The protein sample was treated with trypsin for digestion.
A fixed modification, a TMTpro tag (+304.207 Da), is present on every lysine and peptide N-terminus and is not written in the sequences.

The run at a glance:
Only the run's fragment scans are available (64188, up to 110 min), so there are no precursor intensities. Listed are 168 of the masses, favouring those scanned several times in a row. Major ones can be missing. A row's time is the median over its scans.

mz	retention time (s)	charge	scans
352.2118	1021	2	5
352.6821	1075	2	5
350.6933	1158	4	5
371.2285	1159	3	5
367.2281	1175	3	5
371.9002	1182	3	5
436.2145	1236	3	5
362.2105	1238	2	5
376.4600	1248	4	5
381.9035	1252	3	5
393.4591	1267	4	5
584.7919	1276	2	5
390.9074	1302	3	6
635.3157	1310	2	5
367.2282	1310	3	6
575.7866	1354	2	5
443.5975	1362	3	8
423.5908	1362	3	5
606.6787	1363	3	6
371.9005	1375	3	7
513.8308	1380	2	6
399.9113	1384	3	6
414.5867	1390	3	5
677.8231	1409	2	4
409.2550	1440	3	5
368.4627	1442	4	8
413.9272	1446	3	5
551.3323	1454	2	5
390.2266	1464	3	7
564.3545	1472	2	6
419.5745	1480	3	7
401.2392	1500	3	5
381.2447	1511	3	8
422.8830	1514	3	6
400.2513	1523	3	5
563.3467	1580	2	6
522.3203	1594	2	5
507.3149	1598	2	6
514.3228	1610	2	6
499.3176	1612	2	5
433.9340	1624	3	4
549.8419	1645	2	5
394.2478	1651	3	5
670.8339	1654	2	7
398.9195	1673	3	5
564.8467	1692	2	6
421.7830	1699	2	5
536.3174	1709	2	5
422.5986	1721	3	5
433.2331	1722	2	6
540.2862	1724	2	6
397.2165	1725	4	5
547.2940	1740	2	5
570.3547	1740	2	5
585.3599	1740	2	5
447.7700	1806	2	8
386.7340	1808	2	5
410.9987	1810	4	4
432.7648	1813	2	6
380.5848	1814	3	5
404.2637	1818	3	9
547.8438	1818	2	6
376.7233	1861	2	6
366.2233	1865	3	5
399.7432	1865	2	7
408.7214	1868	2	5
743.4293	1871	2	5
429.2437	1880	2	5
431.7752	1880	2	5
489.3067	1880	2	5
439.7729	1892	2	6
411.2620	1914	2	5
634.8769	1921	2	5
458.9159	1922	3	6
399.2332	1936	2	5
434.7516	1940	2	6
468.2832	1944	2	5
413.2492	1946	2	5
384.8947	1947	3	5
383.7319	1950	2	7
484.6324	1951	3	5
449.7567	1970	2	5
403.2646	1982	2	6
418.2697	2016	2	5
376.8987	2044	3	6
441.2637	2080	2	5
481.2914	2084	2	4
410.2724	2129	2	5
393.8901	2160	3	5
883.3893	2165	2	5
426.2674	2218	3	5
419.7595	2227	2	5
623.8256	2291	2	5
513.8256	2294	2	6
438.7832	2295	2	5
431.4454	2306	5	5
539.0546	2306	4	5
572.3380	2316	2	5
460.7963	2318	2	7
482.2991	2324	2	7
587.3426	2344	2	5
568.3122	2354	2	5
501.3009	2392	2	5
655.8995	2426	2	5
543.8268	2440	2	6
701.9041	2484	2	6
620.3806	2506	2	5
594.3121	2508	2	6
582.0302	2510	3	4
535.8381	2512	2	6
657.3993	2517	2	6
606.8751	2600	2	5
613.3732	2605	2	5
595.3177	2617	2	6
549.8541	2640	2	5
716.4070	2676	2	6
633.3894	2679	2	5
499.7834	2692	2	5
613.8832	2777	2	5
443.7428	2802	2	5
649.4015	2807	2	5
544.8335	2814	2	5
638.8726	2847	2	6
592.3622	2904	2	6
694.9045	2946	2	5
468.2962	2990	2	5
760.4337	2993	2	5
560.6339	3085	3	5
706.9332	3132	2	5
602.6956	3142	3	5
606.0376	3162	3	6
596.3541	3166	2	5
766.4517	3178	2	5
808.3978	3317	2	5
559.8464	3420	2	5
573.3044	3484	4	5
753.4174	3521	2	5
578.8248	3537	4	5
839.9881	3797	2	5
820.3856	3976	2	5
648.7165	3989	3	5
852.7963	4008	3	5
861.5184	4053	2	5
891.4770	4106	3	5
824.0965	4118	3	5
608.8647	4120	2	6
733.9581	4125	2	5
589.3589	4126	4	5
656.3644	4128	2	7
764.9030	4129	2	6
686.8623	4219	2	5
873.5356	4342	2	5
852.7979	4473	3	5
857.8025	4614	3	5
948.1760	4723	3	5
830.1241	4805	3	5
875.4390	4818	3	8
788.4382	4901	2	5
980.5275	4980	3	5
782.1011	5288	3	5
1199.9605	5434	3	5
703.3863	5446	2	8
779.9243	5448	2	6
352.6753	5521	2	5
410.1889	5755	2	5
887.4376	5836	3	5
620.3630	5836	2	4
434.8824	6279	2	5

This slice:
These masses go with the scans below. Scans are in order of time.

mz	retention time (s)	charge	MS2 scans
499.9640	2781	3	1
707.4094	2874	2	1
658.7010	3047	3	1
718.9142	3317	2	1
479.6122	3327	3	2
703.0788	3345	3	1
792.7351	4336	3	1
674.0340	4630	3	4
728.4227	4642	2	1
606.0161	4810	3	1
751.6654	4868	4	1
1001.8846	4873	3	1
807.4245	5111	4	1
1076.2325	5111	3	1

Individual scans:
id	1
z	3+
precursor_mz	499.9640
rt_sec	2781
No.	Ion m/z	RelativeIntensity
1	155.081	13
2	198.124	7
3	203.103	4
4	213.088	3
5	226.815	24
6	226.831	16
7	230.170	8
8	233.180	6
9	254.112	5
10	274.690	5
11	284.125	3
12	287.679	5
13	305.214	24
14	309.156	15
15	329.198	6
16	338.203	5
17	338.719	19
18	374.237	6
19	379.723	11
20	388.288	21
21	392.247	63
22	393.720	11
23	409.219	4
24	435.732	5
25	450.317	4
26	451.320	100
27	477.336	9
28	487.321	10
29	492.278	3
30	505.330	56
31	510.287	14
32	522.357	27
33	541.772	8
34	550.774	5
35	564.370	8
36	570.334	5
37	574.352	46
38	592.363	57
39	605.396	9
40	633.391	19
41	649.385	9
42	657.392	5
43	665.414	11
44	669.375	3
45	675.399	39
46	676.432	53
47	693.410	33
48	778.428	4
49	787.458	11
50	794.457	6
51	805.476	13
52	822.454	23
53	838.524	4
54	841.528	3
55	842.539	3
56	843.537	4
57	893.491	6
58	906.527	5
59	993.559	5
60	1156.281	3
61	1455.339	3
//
Top candidate: SLSTEAT[Dehydrated]AK
Confidence in the match: probable
Not ruled out: none
Peak labels:
int. AT[Dehydrated]	155.08
int. EAT[Dehydrated]	284.13
tag ion	305.21
y4 2+	338.72
b1	392.25
y1	451.32
a2	477.34
b2-H2O	487.32
b2	505.33
y2	522.36
a3	564.37
b3-H2O	574.35
b3	592.36
y3	605.40
a4	665.41
b4-H2O	675.40
y4	676.43
b4	693.41
y5-H2O	787.46
a5	794.46
y5	805.48
b5	822.45
b6	893.49
y6	906.53
y7	993.56

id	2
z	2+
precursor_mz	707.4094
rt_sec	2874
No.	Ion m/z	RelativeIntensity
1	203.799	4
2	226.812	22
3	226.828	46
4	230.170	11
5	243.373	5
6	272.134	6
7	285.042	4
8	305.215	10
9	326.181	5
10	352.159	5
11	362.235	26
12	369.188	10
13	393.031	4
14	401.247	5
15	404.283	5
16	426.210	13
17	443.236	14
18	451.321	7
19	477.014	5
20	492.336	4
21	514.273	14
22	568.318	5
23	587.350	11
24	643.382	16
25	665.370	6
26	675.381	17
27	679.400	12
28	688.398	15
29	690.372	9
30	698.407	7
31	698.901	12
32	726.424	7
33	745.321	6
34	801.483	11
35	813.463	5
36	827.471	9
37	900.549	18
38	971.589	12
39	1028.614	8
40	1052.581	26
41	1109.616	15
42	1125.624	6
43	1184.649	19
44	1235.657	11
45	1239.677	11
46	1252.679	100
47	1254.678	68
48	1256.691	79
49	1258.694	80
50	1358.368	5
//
Top candidate: GPQTLVAGPNR
Confidence in the match: secure
Not ruled out: none
Peak labels:
y2-NH3	272.13
tag ion	305.22
b1	362.24
y3-NH3	369.19
y4-NH3	426.21
y4	443.24
y5	514.27
b3	587.35
b4	688.40
p-H2O 2+	698.41
p-NH3 2+	698.90
y7	726.42
b5	801.48
y8	827.47
b6	900.55
b7	971.59
b8	1028.61
y10	1052.58
b10	1239.68

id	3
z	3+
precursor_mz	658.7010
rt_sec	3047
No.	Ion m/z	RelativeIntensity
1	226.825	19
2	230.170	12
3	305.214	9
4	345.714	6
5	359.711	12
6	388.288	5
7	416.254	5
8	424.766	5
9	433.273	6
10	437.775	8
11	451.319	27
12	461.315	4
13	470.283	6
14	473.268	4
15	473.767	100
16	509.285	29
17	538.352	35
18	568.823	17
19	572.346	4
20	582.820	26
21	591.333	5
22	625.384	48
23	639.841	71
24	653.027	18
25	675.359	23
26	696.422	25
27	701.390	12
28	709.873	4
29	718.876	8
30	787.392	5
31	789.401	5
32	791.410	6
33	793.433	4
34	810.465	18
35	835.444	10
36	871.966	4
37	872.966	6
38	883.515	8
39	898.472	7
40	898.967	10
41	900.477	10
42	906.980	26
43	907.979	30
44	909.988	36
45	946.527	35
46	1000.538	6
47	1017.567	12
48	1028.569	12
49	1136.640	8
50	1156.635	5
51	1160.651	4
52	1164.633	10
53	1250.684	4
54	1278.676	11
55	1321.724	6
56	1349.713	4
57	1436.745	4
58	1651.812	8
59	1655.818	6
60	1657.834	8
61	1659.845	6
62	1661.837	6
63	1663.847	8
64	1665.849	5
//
Top candidate: RQEIDAFNASSK
Confidence in the match: secure
Not ruled out: none
Peak labels:
tag ion	305.21
b3 2+	359.71
b4 2+	416.25
y1	451.32
b1	461.32
b5 2+	473.77
b6 2+	509.29
y2	538.35
b2-NH3	572.35
b7 2+	582.82
y3	625.38
b8 2+	639.84
p-NH3 3+	653.03
b9 2+	675.36
y4	696.42
b3-NH3	701.39
b10-H2O 2+	709.87
b10 2+	718.88
y5-NH3	793.43
y5	810.47
b5	946.53
b6-NH3	1000.54
b6	1017.57
y7	1028.57
a7	1136.64
b7	1164.63
a8	1250.68
b8	1278.68
a9	1321.72
b9	1349.71
b10	1436.75

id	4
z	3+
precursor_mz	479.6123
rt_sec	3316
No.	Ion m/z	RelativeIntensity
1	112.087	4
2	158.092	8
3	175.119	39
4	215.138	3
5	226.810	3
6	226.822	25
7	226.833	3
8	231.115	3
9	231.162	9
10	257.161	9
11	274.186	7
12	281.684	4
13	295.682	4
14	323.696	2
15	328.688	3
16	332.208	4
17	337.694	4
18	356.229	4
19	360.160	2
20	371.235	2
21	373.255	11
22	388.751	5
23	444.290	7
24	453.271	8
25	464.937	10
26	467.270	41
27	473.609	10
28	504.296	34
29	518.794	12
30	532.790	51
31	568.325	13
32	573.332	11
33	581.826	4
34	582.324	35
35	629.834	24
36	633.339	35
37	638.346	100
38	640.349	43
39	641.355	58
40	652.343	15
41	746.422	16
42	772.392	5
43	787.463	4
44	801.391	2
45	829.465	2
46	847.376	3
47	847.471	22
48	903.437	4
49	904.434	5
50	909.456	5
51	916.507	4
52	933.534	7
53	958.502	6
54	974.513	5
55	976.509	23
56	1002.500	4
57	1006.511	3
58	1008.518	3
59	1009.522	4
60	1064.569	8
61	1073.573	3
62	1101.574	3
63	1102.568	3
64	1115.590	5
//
Top candidate: RETLEMVVR
Confidence in the match: secure
Not ruled out: none
Peak labels:
Imm-R-NH3	112.09
y1-NH3	158.09
y1	175.12
int. TL	215.14
int. MV	231.12
b1 2+	231.16
y2-NH3	257.16
y2	274.19
b2 2+	295.68
b3-NH3 2+	337.69
y3-NH3	356.23
int. EMV	360.16
y3	373.26
b5 2+	467.27
p-H2O 3+	473.61
y4	504.30
b6 2+	532.79
b2-NH3	573.33
b7 2+	582.32
y5	633.34
y6	746.42
b4-NH3	787.46
y7-H2O	829.47
y7	847.47
b5-NH3	916.51
b5	933.53
y8-H2O	958.50
y8	976.51
b6	1064.57

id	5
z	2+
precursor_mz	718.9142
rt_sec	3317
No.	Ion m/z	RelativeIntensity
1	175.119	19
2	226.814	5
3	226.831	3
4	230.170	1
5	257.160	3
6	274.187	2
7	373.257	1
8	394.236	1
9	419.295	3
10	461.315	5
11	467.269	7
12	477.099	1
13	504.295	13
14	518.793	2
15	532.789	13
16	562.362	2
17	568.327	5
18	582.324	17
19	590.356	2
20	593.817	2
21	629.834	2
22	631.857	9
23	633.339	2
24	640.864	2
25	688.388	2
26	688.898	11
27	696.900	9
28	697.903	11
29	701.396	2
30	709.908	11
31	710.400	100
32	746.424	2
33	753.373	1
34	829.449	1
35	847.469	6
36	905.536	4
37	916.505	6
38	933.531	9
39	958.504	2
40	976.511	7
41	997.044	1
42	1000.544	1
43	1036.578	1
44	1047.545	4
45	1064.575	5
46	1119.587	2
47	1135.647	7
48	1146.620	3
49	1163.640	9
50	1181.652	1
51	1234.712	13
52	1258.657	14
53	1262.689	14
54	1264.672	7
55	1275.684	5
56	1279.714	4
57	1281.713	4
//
The same neutral mass as scan 4, in a different charge state and at about the same time. Shared peaks include scan 4's y1, y2, y3, y4, y5, y6, y7 and y8.
Top candidate: RETLEMVVR
Confidence in the match: secure
Not ruled out: none
Peak labels:
y1	175.12
y2-NH3	257.16
y2	274.19
y3	373.26
b4-NH3 2+	394.24
b1	461.32
b5 2+	467.27
y4	504.30
b6 2+	532.79
a2	562.36
b7 2+	582.32
b2	590.36
b8 2+	631.86
y5	633.34
p-H2O 2+	709.91
p-NH3 2+	710.40
y6	746.42
y7	847.47
a5	905.54
b5-NH3	916.51
b5	933.53
y8-H2O	958.50
y8	976.51
a6	1036.58
b6-NH3	1047.55
b6	1064.58
a7	1135.65
b7-NH3	1146.62
b7	1163.64

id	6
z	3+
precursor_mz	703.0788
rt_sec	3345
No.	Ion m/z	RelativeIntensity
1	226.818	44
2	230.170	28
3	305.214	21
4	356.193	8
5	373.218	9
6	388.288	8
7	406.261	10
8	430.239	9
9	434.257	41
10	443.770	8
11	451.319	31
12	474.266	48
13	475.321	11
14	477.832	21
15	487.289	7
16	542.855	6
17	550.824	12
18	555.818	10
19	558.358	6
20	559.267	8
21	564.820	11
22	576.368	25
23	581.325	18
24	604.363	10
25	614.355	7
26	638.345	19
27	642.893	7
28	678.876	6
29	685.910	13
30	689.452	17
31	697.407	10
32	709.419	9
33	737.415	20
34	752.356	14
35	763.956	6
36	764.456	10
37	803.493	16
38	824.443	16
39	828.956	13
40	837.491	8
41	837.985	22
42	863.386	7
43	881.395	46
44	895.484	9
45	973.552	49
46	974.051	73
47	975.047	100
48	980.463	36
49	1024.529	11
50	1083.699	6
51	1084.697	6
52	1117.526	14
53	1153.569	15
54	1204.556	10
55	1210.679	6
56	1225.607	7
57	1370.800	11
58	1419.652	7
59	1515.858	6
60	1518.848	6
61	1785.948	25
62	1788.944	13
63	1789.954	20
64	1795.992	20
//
Top candidate: EFGVSAEEAKK
Confidence in the match: secure
Not ruled out: none
Peak labels:
tag ion	305.21
a1	406.26
b1	434.26
y1	451.32
y3 2+	477.83
b2	581.33
b3	638.35
y7 2+	685.91
p-NH3 3+	697.41
a4	709.42
b4	737.42
y9 2+	763.96
y9 2+ isotope	764.46
b5	824.44
b10 2+	828.96
y10 2+	837.49
b6	895.48
b7	1024.53
y4	1083.70
y4 isotope	1084.70
b8	1153.57
y7	1370.80
Probably mixed in: GITINTSHVEYDTPTR, charge 3, m/z 703.37; its peaks: y3 373.22, y4 474.27, b2 475.32, b3 576.37, b4 689.45, y6 752.36, b5 803.49, y7 881.40, y8 980.46, y9 1117.53, y10 1204.56, y12 1419.65

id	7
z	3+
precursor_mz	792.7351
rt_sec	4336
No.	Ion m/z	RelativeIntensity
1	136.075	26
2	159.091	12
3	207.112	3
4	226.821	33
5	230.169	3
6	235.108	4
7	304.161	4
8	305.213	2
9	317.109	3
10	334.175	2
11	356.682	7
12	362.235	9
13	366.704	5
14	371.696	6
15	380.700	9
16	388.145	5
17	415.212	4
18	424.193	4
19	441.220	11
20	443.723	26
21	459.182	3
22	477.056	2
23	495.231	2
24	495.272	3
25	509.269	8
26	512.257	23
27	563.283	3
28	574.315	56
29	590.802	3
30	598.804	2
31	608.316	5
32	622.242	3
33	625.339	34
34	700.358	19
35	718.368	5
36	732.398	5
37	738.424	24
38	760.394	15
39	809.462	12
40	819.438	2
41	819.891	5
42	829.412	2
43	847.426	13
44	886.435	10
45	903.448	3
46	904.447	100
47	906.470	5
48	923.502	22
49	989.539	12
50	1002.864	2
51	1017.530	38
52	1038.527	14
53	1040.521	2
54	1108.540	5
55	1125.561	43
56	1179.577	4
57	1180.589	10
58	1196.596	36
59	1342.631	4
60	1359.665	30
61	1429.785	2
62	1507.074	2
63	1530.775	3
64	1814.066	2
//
Top candidate: GPDWSGIYASDNAILAHER
Confidence in the match: secure
Not ruled out: none
Peak labels:
Imm-Y	136.08
Imm-W	159.09
int. YA-CO	207.11
int. YA	235.11
y2	304.16
tag ion	305.21
int. SDN	317.11
int. GIY	334.18
b1	362.24
int. ASDN	388.15
y3-NH3	424.19
y3	441.22
y4-NH3	495.23
y4	512.26
y10 2+	563.28
b3	574.32
y11 2+	598.80
y5-NH3	608.32
y5	625.34
a4	732.40
y6	738.42
b4	760.39
y7	809.46
b5-H2O	829.41
b5	847.43
b6-H2O	886.44
b6	904.45
y8-NH3	906.47
y8	923.50
a7	989.54
b7	1017.53
y9	1038.53
y10-NH3	1108.54
y10	1125.56
y11-NH3	1179.58
b8	1180.59
y11	1196.60
y12-NH3	1342.63
y12	1359.67

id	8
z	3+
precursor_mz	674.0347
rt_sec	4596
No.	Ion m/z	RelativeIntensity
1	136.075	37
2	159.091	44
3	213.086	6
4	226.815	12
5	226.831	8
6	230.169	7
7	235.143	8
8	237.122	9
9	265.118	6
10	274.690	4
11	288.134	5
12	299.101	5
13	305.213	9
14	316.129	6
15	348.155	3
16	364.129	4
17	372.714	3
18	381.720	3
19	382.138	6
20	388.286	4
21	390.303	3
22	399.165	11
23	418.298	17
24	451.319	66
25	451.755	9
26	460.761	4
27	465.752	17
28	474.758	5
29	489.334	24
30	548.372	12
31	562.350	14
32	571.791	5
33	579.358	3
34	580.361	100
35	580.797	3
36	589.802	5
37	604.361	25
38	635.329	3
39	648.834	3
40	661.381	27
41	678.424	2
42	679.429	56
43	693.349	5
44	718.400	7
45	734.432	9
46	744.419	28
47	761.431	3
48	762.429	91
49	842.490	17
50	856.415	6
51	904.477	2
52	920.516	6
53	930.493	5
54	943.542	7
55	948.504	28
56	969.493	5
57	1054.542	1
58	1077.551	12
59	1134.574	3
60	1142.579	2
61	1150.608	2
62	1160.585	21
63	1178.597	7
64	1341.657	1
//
Top candidate: LAN[Deamidated]GTWETYVEK
Confidence in the match: secure
Not ruled out: none
Peak labels:
Imm-Y	136.08
Imm-W	159.09
int. TY-CO	237.12
int. TY	265.12
int. TW	288.13
tag ion	305.21
int. WE	316.13
a1	390.30
b1	418.30
y1	451.32
b2	489.33
y2-H2O	562.35
y2	580.36
b3	604.36
b4	661.38
y3	679.43
a5	734.43
b5-H2O	744.42
b5	762.43
y4	842.49
a6	920.52
b6-H2O	930.49
y5	943.54
b6	948.50
b7	1077.55
a8	1150.61
b8-H2O	1160.59
b8	1178.60
b9	1341.66

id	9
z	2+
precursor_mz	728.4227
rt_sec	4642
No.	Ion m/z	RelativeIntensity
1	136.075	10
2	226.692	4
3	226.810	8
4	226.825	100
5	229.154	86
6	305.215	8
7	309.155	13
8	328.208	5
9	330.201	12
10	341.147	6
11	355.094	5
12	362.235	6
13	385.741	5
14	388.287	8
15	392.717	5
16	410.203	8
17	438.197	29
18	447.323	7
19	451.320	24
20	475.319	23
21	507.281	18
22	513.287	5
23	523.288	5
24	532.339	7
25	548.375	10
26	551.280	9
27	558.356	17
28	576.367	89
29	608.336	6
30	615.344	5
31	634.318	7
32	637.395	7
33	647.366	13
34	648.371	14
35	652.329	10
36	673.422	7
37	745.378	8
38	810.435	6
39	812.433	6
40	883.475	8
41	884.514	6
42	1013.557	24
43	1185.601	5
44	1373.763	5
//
Top candidate: GLTPPNEITPI
Confidence in the match: secure
Not ruled out: none
Peak labels:
y2	229.15
tag ion	305.22
int. PPN	309.16
y3	330.20
int. PNE	341.15
b1	362.24
int. TPPN	410.20
int. PPNE	438.20
a2	447.32
b2	475.32
a3	548.38
int. PPNEI	551.28
b3-H2O	558.36
b3	576.37
int. PPNEIT	652.33
b4	673.42
b6	884.51
b7	1013.56

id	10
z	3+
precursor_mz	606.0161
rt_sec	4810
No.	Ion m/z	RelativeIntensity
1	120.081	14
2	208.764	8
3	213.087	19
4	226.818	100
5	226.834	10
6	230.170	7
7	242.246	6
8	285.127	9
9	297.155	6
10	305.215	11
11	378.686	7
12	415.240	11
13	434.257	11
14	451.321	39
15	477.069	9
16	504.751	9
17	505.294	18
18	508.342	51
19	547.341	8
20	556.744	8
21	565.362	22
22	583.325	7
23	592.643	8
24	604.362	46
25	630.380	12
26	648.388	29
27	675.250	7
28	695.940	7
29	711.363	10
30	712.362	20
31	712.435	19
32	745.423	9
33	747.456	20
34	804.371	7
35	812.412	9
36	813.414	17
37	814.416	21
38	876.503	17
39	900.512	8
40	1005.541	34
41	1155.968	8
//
Top candidate: ELTVEEVFNK
Confidence in the match: secure
Not ruled out: none
Peak labels:
Imm-F	120.08
tag ion	305.22
b1	434.26
y1	451.32
b2	547.34
y2	565.36
b3-H2O	630.38
b3	648.39
y3	712.44
b4	747.46
b5	876.50
b6	1005.54

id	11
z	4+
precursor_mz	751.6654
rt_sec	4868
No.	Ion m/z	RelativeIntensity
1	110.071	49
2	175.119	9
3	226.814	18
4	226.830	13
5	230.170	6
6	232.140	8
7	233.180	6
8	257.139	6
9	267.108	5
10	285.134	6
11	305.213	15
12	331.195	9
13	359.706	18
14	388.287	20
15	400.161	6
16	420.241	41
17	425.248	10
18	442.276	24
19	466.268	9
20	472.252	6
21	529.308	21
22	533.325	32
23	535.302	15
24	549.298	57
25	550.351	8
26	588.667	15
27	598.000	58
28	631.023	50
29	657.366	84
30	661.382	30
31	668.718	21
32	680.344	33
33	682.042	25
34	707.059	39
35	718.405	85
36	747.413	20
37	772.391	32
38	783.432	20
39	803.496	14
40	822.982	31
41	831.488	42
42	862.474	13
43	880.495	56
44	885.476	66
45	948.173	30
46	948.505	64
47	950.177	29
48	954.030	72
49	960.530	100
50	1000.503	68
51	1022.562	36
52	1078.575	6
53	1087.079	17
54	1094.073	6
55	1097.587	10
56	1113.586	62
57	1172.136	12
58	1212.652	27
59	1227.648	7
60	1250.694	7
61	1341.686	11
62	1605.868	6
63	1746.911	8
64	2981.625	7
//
Top candidate: DIQGLEHFDKVIDIDQSPIGR
Confidence in the match: secure
Not ruled out: none
Peak labels:
Imm-H	110.07
y1	175.12
y2	232.14
int. HF-CO	257.14
int. EH	267.11
int. HF	285.13
tag ion	305.21
int. HFD	400.16
b1	420.24
y4-NH3	425.25
y4	442.28
y5	529.31
b2	533.33
b7 2+	549.30
b10 3+	598.00
b11 3+	631.02
y6	657.37
b3	661.38
b12 3+	668.72
b9 2+	680.34
y15 3+	682.04
b13 3+	707.06
b4	718.41
p-NH3 4+	747.41
y7	772.39
a5	803.50
y12 2+	822.98
b5	831.49
y13 2+	880.50
y8	885.48
y14 2+	954.03
b6	960.53
y9	1000.50
y15 2+	1022.56
y16-NH3 2+	1078.58
y16 2+	1087.08
b7	1097.59
y10	1113.59
y18 2+	1172.14
y11	1212.65

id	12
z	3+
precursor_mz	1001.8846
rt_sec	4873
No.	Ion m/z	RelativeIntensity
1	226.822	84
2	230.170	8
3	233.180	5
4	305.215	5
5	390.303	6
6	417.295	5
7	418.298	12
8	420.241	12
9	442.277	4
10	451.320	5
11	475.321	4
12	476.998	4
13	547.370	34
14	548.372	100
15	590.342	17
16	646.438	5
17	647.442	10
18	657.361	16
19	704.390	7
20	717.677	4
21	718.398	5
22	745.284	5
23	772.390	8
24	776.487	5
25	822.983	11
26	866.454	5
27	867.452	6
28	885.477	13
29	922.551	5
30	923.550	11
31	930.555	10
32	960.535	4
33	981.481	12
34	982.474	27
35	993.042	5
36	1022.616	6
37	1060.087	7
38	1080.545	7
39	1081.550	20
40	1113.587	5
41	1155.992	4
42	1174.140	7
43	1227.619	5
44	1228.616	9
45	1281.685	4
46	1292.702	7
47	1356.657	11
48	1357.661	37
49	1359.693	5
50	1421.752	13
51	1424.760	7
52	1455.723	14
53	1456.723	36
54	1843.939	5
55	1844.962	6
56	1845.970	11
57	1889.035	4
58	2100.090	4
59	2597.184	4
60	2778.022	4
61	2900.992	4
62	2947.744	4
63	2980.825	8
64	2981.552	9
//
Same neutral mass as scan 11, at another charge and at about the same time. The peaks in common include that scan's b4, b6, y4, y6, y7, y8, y10 and y12 2+.
Top candidate: DIQGLEHFDKVIDIDQSPIGR
Confidence in the match: probable
Not ruled out: none
Peak labels:
tag ion	305.22
b1	420.24
y4	442.28
y6	657.36
b4	718.40
y7	772.39
y12 2+	822.98
y8	885.48
b6	960.54
b13 2+	1060.09
y10	1113.59
b15 2+	1174.14
b8-NH3	1227.62
b17 2+	1281.69
y20 2+	1292.70
b9	1359.69
y14-H2O	1889.04
Probably mixed in: LGDNYDVFEVPK, charge 2, m/z 1002.55; its peaks: y1 451.32, b2 475.32, y2 548.37, b3 590.34, y3 647.44, b4 704.39, y4 776.49, b5 867.45, y5 923.55, b6 982.47, y6 1022.62, b7 1081.55, b8 1228.62, b9 1357.66, b10 1456.72

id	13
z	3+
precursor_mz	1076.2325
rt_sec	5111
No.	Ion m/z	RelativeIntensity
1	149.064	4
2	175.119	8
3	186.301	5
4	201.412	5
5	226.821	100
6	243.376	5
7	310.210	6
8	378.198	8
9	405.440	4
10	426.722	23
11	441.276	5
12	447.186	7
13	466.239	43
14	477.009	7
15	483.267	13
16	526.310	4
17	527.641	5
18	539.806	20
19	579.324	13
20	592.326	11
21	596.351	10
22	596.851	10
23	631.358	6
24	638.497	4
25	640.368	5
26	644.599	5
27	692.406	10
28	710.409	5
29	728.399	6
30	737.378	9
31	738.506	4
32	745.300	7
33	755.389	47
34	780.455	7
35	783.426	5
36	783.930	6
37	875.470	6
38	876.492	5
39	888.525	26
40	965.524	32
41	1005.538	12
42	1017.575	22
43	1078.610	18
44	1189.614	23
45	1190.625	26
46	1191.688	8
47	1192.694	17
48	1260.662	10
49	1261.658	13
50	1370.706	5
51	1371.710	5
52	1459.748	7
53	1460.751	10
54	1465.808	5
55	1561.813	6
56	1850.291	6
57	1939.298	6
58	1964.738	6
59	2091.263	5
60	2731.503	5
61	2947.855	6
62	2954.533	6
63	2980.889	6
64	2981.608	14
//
Top candidate: AESYPLLLSADTTTAQAGDEPVLIYQR
Confidence in the match: secure
Not ruled out: none
Peak labels:
y1	175.12
int. PVL	310.21
y3	466.24
y4	579.32
b3	592.33
y5	692.41
b4-H2O	737.38
b4	755.39
y7	888.53
b6	965.52
y8	1017.58
b7	1078.61
y10	1189.61
y10 isotope	1190.63
b8	1191.69
y11	1260.66
y11 isotope	1261.66
y12-H2O	1370.71
y12-H2O isotope	1371.71
y13	1459.75
y13 isotope	1460.75

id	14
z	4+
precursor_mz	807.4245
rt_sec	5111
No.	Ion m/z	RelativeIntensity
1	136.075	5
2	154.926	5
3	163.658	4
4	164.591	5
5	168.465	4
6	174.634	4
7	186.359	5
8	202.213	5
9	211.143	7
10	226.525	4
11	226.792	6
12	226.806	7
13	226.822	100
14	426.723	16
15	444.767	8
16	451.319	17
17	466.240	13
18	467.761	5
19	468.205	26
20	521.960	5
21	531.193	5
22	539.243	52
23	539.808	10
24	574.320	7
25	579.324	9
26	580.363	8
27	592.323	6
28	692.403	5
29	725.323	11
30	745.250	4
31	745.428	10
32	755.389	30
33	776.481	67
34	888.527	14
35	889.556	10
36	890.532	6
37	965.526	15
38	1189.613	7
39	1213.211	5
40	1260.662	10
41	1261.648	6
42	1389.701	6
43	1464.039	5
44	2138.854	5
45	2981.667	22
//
Same neutral mass as scan 13, at another charge and at about the same time. Recurring here: scan 13's b4, b6, y3, y4, y5, y7, y10 and y11.
Top candidate: AESYPLLLSADTTTAQAGDEPVLIYQR
Confidence in the match: probable
Not ruled out: none
Peak labels:
Imm-Y	136.08
y7 2+	444.77
y3	466.24
b3-H2O	574.32
y4	579.32
b3	592.32
y5	692.40
b4	755.39
y7	888.53
b6	965.53
y10	1189.61
y11	1260.66

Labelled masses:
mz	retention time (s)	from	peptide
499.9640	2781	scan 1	SLSTEAT[Dehydrated]AK
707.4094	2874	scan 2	GPQTLVAGPNR
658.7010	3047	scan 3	RQEIDAFNASSK
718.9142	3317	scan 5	RETLEMVVR
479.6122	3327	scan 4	RETLEMVVR
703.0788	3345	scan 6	EFGVSAEEAKK
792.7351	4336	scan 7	GPDWSGIYASDNAILAHER
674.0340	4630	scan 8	LAN[Deamidated]GTWETYVEK
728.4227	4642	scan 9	GLTPPNEITPI
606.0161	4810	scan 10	ELTVEEVFNK
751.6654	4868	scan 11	DIQGLEHFDKVIDIDQSPIGR
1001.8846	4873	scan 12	DIQGLEHFDKVIDIDQSPIGR
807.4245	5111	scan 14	AESYPLLLSADTTTAQAGDEPVLIYQR
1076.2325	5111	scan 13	AESYPLLLSADTTTAQAGDEPVLIYQR